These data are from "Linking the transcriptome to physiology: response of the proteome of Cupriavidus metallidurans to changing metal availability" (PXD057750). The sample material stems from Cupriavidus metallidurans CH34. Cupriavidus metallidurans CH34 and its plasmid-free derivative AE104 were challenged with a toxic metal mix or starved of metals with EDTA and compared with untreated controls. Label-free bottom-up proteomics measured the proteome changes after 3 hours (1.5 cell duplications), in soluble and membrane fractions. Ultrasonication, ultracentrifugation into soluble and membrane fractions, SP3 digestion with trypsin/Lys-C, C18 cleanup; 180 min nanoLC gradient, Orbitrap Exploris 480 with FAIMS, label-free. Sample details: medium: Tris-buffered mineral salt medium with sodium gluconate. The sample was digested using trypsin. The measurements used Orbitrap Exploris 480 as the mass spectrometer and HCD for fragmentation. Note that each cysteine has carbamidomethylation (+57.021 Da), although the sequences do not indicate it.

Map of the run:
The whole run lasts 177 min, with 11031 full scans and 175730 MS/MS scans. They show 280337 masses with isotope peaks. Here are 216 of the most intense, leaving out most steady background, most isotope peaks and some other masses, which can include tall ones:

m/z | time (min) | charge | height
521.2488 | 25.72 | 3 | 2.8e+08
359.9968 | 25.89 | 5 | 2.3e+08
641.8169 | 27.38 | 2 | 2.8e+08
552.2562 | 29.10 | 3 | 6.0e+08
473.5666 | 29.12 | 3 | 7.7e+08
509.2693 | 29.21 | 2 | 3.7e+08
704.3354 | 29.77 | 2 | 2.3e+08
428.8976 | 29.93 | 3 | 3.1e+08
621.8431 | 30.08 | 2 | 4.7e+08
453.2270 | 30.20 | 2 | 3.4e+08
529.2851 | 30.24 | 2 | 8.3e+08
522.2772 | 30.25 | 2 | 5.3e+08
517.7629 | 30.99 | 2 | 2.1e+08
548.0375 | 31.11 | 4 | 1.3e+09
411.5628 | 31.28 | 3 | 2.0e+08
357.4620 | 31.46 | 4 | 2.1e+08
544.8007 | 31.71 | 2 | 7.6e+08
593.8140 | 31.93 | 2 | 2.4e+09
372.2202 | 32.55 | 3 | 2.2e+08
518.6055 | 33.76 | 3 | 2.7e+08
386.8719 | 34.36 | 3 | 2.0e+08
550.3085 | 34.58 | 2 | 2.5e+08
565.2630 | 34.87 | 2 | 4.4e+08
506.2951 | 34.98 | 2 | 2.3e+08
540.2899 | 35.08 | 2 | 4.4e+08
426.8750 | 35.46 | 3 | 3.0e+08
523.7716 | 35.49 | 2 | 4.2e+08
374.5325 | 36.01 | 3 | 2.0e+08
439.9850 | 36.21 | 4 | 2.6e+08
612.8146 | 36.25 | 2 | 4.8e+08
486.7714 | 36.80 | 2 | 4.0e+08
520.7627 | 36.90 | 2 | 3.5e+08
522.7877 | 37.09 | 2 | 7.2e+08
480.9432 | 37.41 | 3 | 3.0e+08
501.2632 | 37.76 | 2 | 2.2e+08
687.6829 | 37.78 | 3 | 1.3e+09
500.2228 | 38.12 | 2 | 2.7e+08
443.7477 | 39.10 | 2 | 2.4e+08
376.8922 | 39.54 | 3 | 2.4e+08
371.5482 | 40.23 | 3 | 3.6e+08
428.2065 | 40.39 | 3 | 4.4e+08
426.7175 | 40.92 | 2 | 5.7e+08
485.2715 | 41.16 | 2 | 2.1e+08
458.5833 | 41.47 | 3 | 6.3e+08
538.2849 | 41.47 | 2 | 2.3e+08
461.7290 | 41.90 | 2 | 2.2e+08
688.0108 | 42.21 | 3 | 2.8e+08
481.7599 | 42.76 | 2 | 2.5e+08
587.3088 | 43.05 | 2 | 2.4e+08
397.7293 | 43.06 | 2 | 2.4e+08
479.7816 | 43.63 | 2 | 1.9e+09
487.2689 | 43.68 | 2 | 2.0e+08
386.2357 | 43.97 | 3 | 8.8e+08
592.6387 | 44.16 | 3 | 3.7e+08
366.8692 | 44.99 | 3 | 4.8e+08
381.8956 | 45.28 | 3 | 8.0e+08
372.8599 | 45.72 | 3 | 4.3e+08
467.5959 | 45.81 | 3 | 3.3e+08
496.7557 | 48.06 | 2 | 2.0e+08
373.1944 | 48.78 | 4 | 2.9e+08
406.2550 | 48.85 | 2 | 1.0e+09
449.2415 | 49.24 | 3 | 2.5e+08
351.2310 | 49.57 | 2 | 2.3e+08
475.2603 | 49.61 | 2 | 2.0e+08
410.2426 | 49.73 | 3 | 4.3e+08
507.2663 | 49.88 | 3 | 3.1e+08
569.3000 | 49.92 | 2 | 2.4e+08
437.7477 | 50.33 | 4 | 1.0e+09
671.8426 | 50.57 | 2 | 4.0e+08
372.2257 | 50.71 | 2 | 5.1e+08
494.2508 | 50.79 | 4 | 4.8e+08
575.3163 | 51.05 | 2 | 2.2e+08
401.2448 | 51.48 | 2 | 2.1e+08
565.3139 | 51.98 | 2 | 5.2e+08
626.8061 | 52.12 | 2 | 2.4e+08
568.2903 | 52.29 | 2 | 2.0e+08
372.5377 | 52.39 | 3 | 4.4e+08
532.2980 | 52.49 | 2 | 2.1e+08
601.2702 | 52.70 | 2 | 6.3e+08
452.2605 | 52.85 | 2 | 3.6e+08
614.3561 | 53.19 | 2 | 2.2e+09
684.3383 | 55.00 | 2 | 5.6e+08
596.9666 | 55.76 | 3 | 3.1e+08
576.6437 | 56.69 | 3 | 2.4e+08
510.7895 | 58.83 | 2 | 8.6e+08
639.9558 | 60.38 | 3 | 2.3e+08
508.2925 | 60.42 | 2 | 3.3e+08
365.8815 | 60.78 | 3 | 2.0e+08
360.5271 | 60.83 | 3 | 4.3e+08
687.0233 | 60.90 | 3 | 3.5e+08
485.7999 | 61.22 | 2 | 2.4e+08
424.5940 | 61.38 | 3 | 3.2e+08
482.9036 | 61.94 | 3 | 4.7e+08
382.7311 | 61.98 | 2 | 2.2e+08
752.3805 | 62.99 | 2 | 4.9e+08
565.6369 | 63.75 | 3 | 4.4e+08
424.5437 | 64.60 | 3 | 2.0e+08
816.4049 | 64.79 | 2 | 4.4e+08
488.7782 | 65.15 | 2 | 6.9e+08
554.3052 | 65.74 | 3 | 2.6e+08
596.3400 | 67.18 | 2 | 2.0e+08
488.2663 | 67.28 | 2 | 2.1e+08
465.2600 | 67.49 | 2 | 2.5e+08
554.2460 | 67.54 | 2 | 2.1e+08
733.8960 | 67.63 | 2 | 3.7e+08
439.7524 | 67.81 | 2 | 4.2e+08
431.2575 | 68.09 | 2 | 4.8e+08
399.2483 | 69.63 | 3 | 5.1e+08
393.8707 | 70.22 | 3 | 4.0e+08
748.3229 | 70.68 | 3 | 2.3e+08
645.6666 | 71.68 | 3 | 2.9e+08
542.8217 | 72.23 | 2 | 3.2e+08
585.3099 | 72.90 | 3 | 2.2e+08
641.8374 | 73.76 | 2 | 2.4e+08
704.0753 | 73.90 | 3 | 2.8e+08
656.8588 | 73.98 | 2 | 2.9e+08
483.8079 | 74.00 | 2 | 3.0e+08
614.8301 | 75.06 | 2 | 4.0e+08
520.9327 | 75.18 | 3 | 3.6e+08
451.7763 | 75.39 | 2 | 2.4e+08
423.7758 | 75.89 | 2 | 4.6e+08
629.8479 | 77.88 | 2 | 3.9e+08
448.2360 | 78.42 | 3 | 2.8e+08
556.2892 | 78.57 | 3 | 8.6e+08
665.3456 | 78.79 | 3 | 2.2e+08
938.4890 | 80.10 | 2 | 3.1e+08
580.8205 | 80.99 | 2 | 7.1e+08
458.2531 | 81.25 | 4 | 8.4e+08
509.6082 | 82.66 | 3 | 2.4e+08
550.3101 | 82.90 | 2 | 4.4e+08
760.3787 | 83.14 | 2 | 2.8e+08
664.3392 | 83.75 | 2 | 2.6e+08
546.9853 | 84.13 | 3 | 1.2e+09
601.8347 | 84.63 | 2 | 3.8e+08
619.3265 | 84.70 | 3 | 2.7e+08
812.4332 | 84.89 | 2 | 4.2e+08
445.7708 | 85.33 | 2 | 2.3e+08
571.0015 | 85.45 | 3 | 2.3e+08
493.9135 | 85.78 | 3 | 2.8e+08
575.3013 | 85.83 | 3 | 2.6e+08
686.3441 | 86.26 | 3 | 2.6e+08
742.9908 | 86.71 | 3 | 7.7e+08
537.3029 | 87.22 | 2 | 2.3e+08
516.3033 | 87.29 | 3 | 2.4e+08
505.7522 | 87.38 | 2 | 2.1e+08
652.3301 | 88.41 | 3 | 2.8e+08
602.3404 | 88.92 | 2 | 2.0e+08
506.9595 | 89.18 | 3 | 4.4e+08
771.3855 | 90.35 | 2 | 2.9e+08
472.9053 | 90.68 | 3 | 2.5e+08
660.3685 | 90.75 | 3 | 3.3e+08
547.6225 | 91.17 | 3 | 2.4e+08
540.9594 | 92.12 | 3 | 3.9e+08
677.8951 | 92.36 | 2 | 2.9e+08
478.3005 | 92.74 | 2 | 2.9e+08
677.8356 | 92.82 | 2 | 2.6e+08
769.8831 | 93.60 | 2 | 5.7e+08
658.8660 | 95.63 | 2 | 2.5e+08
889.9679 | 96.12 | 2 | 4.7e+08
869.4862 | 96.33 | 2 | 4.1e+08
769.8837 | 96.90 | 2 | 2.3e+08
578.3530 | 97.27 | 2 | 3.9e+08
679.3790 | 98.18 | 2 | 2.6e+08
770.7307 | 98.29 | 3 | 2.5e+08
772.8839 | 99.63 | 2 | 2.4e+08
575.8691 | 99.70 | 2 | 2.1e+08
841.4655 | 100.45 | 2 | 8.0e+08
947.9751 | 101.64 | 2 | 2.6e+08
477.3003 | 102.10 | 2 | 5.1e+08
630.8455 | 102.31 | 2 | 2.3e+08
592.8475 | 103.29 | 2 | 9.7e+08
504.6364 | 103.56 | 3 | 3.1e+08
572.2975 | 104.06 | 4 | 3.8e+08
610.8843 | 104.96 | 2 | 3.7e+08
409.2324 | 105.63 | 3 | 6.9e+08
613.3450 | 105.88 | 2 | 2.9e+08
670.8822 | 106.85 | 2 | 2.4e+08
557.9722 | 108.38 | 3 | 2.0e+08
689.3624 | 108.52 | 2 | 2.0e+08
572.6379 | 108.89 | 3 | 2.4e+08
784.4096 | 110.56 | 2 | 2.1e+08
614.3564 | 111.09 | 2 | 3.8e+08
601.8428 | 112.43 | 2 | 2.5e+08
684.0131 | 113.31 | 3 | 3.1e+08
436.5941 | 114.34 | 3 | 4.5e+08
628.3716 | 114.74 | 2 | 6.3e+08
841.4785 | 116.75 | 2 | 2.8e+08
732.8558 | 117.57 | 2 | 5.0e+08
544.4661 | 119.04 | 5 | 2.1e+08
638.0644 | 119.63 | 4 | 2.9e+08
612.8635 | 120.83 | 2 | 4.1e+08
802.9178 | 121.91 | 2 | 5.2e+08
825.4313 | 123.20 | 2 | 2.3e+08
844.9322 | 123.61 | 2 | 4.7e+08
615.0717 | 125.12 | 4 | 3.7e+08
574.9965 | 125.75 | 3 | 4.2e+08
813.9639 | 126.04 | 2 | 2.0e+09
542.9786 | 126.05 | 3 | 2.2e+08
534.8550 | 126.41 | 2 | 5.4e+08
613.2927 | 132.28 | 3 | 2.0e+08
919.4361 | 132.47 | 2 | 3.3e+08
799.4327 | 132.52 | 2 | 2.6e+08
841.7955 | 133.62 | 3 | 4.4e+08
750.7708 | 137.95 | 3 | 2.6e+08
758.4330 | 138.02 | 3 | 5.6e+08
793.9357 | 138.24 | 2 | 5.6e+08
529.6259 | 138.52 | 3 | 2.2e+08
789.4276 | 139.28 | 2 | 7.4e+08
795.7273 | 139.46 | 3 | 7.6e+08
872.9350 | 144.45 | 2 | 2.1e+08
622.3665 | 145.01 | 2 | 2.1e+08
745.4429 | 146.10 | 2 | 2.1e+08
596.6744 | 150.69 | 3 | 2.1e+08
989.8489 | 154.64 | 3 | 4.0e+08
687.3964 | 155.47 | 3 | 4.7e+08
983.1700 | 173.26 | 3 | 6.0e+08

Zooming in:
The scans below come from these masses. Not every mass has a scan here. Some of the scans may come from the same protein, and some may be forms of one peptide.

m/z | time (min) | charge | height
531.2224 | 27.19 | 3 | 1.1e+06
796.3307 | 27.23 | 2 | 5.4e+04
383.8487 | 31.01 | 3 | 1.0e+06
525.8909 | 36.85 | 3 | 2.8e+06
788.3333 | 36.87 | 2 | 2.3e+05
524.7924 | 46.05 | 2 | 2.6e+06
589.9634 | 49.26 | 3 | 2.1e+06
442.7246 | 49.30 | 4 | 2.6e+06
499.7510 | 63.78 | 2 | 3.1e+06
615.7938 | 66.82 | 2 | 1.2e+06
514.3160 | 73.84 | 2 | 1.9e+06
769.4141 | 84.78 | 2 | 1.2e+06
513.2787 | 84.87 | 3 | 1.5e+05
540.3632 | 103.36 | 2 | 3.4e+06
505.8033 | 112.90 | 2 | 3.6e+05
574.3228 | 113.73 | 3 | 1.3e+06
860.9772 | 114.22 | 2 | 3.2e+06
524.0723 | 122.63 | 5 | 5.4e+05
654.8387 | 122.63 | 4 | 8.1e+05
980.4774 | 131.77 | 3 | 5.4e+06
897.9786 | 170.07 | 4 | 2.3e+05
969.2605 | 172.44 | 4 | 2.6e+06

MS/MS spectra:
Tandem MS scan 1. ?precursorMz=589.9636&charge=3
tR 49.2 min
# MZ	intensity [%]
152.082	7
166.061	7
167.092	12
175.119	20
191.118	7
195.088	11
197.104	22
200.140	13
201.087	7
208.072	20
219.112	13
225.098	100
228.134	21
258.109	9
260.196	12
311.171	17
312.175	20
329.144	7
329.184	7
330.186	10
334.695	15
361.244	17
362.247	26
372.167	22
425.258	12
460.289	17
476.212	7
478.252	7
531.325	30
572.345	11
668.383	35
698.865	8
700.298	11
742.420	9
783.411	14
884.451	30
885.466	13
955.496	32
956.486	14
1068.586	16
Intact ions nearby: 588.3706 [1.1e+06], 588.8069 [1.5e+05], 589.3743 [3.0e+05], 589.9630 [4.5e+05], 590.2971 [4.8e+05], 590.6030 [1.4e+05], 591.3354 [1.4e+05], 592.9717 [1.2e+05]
Proposed peptide: SHFAEQLATDHAALTR
Confidence: 99%
Marked peaks: y1 = 175.12, internal-FA-28 = 191.12, a2 = 197.10, internal-AE = 201.09, internal-FA = 219.11, b2 = 225.10, internal-EQ = 258.11, internal-AEQ = 329.14, y6^2 = 334.70, b3 = 372.17, y4 = 460.29, internal-FAEQ = 476.21, y9^2 = 478.25, y5 = 531.33, y6 = 668.38, y13^2 = 698.87, b6 = 700.30, y7 = 783.41, y8 = 884.45, y9 = 955.50, y10 = 1068.59

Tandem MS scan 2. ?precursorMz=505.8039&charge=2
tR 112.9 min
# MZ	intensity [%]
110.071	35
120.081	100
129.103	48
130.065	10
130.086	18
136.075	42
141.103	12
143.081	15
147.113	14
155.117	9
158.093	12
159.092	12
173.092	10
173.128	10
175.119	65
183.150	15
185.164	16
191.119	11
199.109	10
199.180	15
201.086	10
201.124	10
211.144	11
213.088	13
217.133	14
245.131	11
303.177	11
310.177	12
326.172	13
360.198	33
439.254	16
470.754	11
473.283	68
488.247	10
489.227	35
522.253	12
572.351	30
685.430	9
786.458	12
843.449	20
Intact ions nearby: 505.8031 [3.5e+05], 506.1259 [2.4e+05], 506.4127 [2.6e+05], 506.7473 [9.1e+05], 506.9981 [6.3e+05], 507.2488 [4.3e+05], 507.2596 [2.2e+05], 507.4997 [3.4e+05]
Proposed peptide: [Gln->pyro-Glu]-QLTLVIGGAR
Confidence: 99%
Marked peaks: y1-17 = 158.09, y1 = 175.12, y3 = 303.18, b3 = 326.17, y4 = 360.20, b4 = 439.25, y5 = 473.28, y6 = 572.35, y7 = 685.43

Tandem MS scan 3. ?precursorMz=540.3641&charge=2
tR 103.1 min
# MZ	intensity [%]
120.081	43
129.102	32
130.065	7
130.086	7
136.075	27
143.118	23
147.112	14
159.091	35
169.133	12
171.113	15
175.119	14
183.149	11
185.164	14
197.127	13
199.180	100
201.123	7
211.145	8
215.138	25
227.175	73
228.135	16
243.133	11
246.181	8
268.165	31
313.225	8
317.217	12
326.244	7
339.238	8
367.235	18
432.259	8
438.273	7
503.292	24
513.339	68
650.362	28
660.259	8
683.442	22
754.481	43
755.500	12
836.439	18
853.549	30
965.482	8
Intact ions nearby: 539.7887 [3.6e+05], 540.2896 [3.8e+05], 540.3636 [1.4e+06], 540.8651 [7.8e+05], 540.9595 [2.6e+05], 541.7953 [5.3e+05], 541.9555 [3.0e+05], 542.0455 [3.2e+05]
Proposed peptide: LLVAGIPVAVK
Confidence: 99%
Marked peaks: y1-18 = 129.10, y1-17 = 130.09, internal-VA-28 = 143.12, y1 = 147.11, internal-PV-28 = 169.13, internal-VA = 171.11, internal-IP-28 = 183.15, internal-PV = 197.13, a2 = 199.18, internal-IP = 211.15, b2 = 227.18, internal-VAG = 228.14, y2 = 246.18, internal-GIP = 268.17, y3 = 317.22, b3 = 326.24, internal-GIPV = 367.24, y5 = 513.34, y7 = 683.44, y8 = 754.48, y9 = 853.55

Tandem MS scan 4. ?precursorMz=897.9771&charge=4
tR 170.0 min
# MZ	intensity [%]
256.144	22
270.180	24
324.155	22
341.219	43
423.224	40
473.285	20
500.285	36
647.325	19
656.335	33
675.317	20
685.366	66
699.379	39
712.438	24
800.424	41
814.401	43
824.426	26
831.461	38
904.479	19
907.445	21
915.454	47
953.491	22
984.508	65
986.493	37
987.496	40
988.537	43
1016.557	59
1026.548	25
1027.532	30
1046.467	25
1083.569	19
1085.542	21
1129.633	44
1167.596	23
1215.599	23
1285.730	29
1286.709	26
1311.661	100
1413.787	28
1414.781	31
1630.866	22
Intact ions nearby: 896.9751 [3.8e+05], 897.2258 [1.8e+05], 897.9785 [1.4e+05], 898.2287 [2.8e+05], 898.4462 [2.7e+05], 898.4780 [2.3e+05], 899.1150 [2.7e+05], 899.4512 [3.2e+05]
Proposed peptide: PEPVPTLTLEAIRDDASVFLLPEVADTPENALR
Confidence: 90%
Marked peaks: b3 = 324.16, b4 = 423.22, y4 = 473.29, y12-18^2 = 647.33, y12^2 = 656.34, y6 = 699.38, y7 = 800.42, b15^2 = 824.43, y8 = 915.45, y9 = 986.49, y9 iso1 = 987.50, b19^2 = 1026.55, y10 = 1085.54, y12 = 1311.66

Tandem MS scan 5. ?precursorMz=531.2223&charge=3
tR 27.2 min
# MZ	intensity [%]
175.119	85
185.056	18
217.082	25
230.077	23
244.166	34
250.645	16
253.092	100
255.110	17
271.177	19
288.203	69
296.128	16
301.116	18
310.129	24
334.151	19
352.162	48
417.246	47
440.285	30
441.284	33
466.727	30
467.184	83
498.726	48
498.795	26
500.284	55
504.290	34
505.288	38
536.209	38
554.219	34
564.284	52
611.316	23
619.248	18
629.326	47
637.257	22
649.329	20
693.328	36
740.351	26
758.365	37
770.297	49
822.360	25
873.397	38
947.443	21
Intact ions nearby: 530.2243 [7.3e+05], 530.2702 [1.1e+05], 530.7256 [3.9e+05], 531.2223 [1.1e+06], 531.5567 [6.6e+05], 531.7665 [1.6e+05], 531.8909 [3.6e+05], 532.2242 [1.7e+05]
Proposed peptide: HDVDSTDEEM[Oxidation]ELR
Confidence: 99%
Marked peaks: y1 = 175.12, internal-TD = 217.08, b2 = 253.09, y2-17 = 271.18, y2 = 288.20, b3-18 = 334.15, b3 = 352.16, y3 = 417.25, b4 = 467.18, y4-64 = 500.28, b5-18 = 536.21, b5 = 554.22, y4 = 564.28, y5-64 = 629.33, b6-18 = 637.26, y5 = 693.33, y6-64 = 758.37, b7 = 770.30, y6 = 822.36, y7-64 = 873.40

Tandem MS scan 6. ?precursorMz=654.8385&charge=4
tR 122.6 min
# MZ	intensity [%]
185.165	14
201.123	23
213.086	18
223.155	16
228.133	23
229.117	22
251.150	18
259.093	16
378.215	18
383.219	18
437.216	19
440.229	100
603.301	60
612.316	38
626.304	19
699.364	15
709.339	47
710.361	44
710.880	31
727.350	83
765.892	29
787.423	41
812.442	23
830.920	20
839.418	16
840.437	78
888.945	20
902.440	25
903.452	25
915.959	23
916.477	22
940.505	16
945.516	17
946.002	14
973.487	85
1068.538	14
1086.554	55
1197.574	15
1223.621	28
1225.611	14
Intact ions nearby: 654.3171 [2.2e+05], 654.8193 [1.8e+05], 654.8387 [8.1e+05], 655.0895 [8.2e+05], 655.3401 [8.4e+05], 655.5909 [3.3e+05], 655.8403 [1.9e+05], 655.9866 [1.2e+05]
Proposed peptide: RPADWTLVEEPVHLADALYGHAR
Confidence: 99%
Marked peaks: internal-VE-28 = 201.12, internal-HL-28 = 223.16, internal-VE = 229.12, internal-HL = 251.15, internal-EE = 259.09, y3 = 383.22, internal-HLAD = 437.22, b4 = 440.23, y5 = 603.30, y11^2 = 612.32, b5 = 626.30, y6-17 = 699.36, b6-18 = 709.34, b6 = 727.35, b13^2 = 765.89, y7 = 787.42, a7 = 812.44, y15-17^2 = 830.92, y15^2 = 839.42, b7 = 840.44, y16^2 = 888.95, y8 = 902.44, y9 = 973.49, b9 = 1068.54, y10 = 1086.55, b10 = 1197.57, y11 = 1223.62

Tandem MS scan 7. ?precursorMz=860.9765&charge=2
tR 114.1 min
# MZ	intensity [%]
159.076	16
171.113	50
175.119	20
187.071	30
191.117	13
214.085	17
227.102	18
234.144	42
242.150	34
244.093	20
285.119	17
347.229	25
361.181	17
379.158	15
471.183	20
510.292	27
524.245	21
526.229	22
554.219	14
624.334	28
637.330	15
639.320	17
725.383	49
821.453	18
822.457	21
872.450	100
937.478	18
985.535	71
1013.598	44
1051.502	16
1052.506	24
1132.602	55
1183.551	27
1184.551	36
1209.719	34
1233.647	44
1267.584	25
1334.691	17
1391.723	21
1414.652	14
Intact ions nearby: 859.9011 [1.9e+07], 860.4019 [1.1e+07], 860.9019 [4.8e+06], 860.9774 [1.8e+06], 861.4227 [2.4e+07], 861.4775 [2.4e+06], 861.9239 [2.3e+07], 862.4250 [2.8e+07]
Proposed peptide: AVDPEPVPTLTLEAIR
Confidence: 90%
Marked peaks: b2 = 171.11, y1 = 175.12, y9 = 1013.60, y11 = 1209.72
Probable co-eluting peptide: ADGSGTTFIFTNYLSK, 2+, precursor 861.42. Ions: b2 = 187.07, y2 = 234.14, b3 = 244.09, y3 = 347.23, y4 = 510.29, y5 = 624.33, y6 = 725.38, y7 = 872.45, y8 = 985.54, y9 = 1132.60, y10 = 1233.65, y11 = 1334.69, y12 = 1391.72

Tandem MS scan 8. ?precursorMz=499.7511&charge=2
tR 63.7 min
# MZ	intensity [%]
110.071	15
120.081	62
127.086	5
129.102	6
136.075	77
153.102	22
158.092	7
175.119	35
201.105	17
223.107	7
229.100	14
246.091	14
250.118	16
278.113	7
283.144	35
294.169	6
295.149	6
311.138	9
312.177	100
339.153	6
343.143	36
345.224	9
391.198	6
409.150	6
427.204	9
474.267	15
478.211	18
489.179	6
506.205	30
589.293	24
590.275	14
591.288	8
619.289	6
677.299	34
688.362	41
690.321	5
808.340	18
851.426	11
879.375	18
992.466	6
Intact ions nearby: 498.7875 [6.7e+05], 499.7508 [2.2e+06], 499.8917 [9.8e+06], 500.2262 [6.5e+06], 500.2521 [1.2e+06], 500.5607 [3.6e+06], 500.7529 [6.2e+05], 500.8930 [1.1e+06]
Proposed peptide: FYVDELGR
Confidence: 99%
Marked peaks: immonium F = 120.08, immonium Y = 136.08, y1-17 = 158.09, y1 = 175.12, a2 = 283.14, y5^2 = 295.15, b2 = 311.14, y3 = 345.22, y4 = 474.27, y5 = 589.29, y6 = 688.36, y7 = 851.43

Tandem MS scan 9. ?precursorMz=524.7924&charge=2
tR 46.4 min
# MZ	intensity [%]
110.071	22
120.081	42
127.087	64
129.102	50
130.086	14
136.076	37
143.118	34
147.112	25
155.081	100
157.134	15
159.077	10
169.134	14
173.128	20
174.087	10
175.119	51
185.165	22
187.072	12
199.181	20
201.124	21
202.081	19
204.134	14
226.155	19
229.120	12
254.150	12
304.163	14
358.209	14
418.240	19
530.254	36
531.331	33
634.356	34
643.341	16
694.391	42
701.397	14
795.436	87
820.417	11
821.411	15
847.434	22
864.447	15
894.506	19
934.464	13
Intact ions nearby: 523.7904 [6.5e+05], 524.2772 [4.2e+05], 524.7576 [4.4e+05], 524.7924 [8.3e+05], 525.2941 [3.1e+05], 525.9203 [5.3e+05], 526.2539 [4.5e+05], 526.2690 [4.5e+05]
Proposed peptide: GPVTYIATAR
Confidence: 99%
Marked peaks: a2 = 127.09, immonium Y = 136.08, b2 = 155.08, internal-VT-28 = 173.13, y1 = 175.12, internal-VT = 201.12, a3 = 226.16, b3 = 254.15, y4 = 418.24, y5 = 531.33, y6 = 694.39, y7 = 795.44, y8 = 894.51

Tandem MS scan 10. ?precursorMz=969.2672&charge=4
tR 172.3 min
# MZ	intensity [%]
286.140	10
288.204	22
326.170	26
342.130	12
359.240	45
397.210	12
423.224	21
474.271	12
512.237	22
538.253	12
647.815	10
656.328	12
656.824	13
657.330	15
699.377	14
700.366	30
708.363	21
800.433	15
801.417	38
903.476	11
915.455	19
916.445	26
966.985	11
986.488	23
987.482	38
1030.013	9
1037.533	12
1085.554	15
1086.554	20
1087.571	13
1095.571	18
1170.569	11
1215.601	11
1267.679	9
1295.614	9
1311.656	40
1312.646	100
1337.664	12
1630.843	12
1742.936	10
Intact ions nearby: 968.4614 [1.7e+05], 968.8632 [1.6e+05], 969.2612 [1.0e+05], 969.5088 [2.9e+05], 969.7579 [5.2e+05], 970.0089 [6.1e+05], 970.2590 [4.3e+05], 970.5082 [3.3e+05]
Compared with scan 4, this peptide measures about 285.16 Da heavier. Recurring here: that scan's y6, y7, y8, y9, y10, y12 and y12^2. Shifted by that mass, divided by the ion's charge: scan 4's b15^2 to 966.99 (b18^2 here).
Proposed peptide: AVDPEPVPTLTLEAIRDDASVFLLPEVADTPENALR
Confidence: 90%
Marked peaks: b3 = 286.14, y2 = 288.20, internal-EPV = 326.17, internal-DPE = 342.13, y3 = 359.24, internal-PEVA = 397.21, internal-PEPV = 423.22, b5 = 512.24, y12-17^2 = 647.82, y12^2 = 656.33, y12^2 iso1 = 656.82, y12^2 iso2 = 657.33, y6 = 699.38, b7 = 708.36, y7 = 800.43, y8 = 915.46, b18^2 = 966.99, y9 = 986.49, b20-17^2 = 1037.53, y10 = 1085.55, y20^2 = 1086.55, b21^2 = 1095.57, y12 = 1311.66, y24-17^2 = 1312.65

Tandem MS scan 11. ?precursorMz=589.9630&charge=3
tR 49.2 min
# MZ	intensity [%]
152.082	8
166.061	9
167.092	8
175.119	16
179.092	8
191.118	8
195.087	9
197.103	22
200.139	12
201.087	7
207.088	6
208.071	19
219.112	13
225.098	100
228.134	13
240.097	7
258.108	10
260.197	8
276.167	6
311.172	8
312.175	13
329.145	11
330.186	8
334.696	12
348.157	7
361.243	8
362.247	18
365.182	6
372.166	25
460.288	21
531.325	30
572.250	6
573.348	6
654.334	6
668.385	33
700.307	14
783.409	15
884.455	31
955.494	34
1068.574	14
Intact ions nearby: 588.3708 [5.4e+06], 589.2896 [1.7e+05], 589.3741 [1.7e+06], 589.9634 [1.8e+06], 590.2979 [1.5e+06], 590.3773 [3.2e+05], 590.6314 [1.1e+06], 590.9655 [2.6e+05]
Same precursor as scan 1 and at about the same time. Shared peaks include scan 1's y4, y5, y6, y6^2, y7, y8, y9 and y10.
Proposed peptide: SHFAEQLATDHAALTR
Confidence: 99%
Marked peaks: y1 = 175.12, internal-FA-28 = 191.12, a2 = 197.10, internal-AE = 201.09, b2-18 = 207.09, internal-FA = 219.11, b2 = 225.10, internal-EQ-18 = 240.10, internal-EQ = 258.11, y2 = 276.17, internal-AEQ = 329.15, y6^2 = 334.70, internal-FAE = 348.16, b3 = 372.17, y4 = 460.29, y5 = 531.33, b5 = 572.25, y12-18^2 = 654.33, y6 = 668.39, b6 = 700.31, y7 = 783.41, y8 = 884.46, y9 = 955.49, y10 = 1068.57

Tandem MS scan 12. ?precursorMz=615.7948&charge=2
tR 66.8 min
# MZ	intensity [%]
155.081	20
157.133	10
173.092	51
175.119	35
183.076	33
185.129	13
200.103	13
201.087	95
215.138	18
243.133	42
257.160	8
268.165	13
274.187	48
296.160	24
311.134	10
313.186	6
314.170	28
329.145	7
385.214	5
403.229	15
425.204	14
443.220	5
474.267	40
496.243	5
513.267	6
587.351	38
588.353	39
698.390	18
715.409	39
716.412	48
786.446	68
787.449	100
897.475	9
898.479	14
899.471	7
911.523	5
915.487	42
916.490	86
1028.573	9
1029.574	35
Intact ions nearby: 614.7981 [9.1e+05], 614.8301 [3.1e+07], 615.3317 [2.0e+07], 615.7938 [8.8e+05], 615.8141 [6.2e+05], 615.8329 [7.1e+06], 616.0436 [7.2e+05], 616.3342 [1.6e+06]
Proposed peptide: no confident match
Some peaks fit a peptide that may have been co-isolated: EALEAQLAEVR, 2+, precursor 614.83. Ions: y1 = 175.12, b2 = 201.09, y2 = 274.19, b3 = 314.17, y3 = 403.23, y4 = 474.27, y5 = 587.35, y6 = 715.41, y7 = 786.45, y8 = 915.49, y9 = 1028.57

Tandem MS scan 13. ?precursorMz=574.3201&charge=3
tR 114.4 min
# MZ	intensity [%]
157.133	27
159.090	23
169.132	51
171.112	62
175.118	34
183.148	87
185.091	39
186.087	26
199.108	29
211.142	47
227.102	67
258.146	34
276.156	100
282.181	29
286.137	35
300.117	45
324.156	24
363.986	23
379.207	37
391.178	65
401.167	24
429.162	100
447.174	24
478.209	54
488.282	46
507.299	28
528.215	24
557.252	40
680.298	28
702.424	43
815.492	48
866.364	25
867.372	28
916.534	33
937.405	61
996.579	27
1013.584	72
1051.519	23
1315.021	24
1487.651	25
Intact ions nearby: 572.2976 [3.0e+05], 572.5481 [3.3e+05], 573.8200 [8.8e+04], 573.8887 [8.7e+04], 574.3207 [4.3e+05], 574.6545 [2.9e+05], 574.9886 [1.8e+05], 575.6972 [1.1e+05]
The same neutral mass as scan 7, in a different charge state and at about the same time. The peaks in common include scan 7's b2, y1 and y9.
Proposed peptide: AVDPEPVPTLTLEAIR
Confidence: 99%
Marked peaks: b2 = 171.11, y1 = 175.12, a3 = 258.15, b3 = 286.14, internal-PEP = 324.16, y4 = 488.28, y9^2 = 507.30, y6 = 702.42, y7 = 815.49, y8 = 916.53, y9-17 = 996.58, y9 = 1013.58

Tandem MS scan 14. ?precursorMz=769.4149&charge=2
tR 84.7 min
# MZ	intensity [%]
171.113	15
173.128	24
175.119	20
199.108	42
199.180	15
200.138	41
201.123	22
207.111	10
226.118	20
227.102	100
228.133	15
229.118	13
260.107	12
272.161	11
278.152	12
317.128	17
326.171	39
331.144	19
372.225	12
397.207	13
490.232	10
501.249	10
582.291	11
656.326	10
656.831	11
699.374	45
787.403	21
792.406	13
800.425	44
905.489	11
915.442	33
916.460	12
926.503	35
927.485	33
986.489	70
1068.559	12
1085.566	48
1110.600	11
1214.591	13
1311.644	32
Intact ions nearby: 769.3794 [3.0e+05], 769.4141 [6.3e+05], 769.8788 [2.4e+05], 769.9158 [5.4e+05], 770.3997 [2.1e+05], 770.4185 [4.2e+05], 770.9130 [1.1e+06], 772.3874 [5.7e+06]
Relative to scan 4, this peptide measures about 2051.06 Da lighter. The peaks in common include scan 4's y6, y7, y8, y9, y10, y12 and y12^2.
Proposed peptide: LLPEVADTPENALR
Confidence: 99%
Marked peaks: y1 = 175.12, a2 = 199.18, internal-PEV = 326.17, internal-PEVA = 397.21, y12^2 = 656.33, y12^2 iso1 = 656.83, y6 = 699.37, y7 = 800.43, y8 = 915.44, y9 = 986.49, y10 = 1085.57, y11 = 1214.59, y12 = 1311.64

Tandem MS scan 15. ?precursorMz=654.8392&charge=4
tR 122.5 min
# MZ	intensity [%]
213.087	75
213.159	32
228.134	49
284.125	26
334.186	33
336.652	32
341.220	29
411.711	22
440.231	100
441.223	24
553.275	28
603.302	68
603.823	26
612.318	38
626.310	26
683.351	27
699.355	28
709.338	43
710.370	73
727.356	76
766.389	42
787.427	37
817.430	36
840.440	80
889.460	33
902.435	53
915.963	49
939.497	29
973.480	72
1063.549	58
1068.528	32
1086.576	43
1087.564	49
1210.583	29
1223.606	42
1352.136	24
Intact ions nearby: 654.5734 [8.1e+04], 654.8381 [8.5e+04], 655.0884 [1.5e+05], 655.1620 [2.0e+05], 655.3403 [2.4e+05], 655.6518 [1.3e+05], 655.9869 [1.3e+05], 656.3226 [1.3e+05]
Same precursor as scan 6 and at about the same time. Recurring here: scan 6's b9, y5, y7, y8, y9, y10, y11 and y11^2.
Proposed peptide: RPADWTLVEEPVHLADALYGHAR
Confidence: 99%
Marked peaks: internal-LV = 213.16, internal-PAD = 284.13, internal-PVH = 334.19, b7-18^2 = 411.71, b4 = 440.23, y5 = 603.30, y11^2 = 612.32, b5 = 626.31, y6-17 = 699.36, b6-18 = 709.34, y13^2 = 710.37, b6 = 727.36, y14-17^2 = 766.39, y7 = 787.43, b7 = 840.44, y8 = 902.44, b8 = 939.50, y9 = 973.48, b9 = 1068.53, y10 = 1086.58, y11 = 1223.61

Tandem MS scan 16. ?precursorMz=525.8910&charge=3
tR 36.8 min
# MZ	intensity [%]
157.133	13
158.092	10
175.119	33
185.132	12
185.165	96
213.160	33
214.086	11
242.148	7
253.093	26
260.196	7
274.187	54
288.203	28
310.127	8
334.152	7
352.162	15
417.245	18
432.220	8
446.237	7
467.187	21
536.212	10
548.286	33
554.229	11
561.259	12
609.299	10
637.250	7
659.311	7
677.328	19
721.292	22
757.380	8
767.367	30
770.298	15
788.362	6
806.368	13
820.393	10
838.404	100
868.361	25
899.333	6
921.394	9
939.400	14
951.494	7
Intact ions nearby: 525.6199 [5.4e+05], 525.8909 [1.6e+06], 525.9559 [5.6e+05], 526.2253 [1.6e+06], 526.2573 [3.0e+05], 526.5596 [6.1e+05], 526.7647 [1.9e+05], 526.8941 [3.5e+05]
Against scan 5, the neutral mass is about 15.99 Da lighter. The peaks in common include that scan's b2, b3, b4, b7, y1, y2 and y3. Moved by the same mass: that scan's y4 to 548.29, y5 to 677.33, y6 to 806.37.
Proposed peptide: HDVDSTDEEMELR
Confidence: 99%
Marked peaks: y1-17 = 158.09, y1 = 175.12, b2 = 253.09, y2 = 288.20, b3-18 = 334.15, b3 = 352.16, y3 = 417.25, b4 = 467.19, b5-18 = 536.21, y4 = 548.29, b6-18 = 637.25, y5-18 = 659.31, y5 = 677.33, b7 = 770.30, y6-18 = 788.36, y6 = 806.37, b8 = 899.33, y7 = 921.39
Probable co-eluting peptide: VIAGTYGDVR, 2+, precursor 525.78. Ions: b2 = 213.16, y2 = 274.19, y4 = 446.24, y5 = 609.30, y7 = 767.37, y8 = 838.40, y9 = 951.49

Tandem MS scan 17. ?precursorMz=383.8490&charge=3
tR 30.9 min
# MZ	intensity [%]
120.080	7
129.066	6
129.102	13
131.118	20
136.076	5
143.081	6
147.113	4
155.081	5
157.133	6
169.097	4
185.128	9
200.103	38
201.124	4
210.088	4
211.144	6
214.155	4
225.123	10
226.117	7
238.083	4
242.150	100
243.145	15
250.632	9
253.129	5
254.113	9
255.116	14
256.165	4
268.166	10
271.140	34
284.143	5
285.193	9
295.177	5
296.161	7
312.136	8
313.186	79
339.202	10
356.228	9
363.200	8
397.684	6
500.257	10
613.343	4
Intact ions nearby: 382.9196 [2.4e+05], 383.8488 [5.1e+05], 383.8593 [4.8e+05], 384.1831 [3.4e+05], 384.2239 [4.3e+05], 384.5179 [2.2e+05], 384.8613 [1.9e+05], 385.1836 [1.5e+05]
Proposed peptide: not identified

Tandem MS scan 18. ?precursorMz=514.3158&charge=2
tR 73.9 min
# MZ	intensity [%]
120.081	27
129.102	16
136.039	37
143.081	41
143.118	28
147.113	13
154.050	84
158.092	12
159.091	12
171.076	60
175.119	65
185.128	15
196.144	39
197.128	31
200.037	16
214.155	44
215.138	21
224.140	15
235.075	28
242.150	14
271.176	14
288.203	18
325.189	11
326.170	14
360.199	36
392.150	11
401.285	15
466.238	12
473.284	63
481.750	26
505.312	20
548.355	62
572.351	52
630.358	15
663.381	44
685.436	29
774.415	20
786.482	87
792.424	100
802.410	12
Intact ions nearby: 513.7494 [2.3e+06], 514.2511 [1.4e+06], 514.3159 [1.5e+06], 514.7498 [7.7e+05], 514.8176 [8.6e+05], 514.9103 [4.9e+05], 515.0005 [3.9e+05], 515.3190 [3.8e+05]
Relative to scan 2, the neutral mass is about 17.02 Da heavier. The peaks in common include that scan's y1, y4, y5, y6 and y7.
Proposed peptide: QLTLVIGGAR
Confidence: 99%
Marked peaks: y1-17 = 158.09, y1 = 175.12, a2 = 214.16, b2-18 = 224.14, b2 = 242.15, b3-18 = 325.19, b3-17 = 326.17, y4 = 360.20, y5 = 473.28, precursor-18^2 = 505.31, y6 = 572.35, y7 = 685.44, y8 = 786.48
Probable co-eluting peptide: SM[Oxidation]EDFLIR, 2+, precursor 513.75. Ions: b2 = 235.08, y2 = 288.20, y3 = 401.29, y4 = 548.36, y5 = 663.38, y6 = 792.42

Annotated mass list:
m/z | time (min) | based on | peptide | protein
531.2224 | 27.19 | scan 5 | HDVDSTDEEM[Oxidation]ELR | cobU
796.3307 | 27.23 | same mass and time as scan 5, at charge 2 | HDVDSTDEEM[Oxidation]ELR | cobU
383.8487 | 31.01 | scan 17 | unassigned | -
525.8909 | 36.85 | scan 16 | HDVDSTDEEMELR | cobU
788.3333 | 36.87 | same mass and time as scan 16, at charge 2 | HDVDSTDEEMELR | cobU
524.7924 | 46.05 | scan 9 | GPVTYIATAR | cobU
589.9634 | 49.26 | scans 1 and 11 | SHFAEQLATDHAALTR | cobU
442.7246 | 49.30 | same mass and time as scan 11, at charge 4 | SHFAEQLATDHAALTR | cobU
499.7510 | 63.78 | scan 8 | FYVDELGR | cobU
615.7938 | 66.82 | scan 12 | unassigned | -
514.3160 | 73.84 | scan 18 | QLTLVIGGAR | cobU
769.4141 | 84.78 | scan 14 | LLPEVADTPENALR | VacJ (Q1LQI3)
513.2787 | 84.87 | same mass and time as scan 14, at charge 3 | LLPEVADTPENALR | VacJ (Q1LQI3)
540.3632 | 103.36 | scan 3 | LLVAGIPVAVK | cobU
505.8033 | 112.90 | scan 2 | [Gln->pyro-Glu]-QLTLVIGGAR | cobU
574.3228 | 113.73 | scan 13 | AVDPEPVPTLTLEAIR | VacJ (Q1LQI3)
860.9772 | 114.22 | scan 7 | AVDPEPVPTLTLEAIR | VacJ (Q1LQI3)
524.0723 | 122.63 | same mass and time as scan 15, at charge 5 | RPADWTLVEEPVHLADALYGHAR | cobU
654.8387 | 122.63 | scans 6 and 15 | RPADWTLVEEPVHLADALYGHAR | cobU
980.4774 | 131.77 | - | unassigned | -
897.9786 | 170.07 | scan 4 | PEPVPTLTLEAIRDDASVFLLPEVADTPENALR | VacJ (Q1LQI3)
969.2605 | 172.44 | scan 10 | AVDPEPVPTLTLEAIRDDASVFLLPEVADTPENALR | VacJ (Q1LQI3)

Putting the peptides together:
- Scans 1, 2, 3, 5, 6, 8, 9, 11, 15, 16 and 18: 7 peptides of Bifunctional adenosylcobalamin biosynthesis protein (cobU, Q1LJM4). These scans cover residues 22-31, 35-73, 81-103, 178-185 and 199-209 of its 214 residues.
- Scans 4, 7, 10, 13 and 14: 4 peptides of VacJ (Rmet_0707, Q1LQI3). These scans cover residues 28-63 of its 133 residues.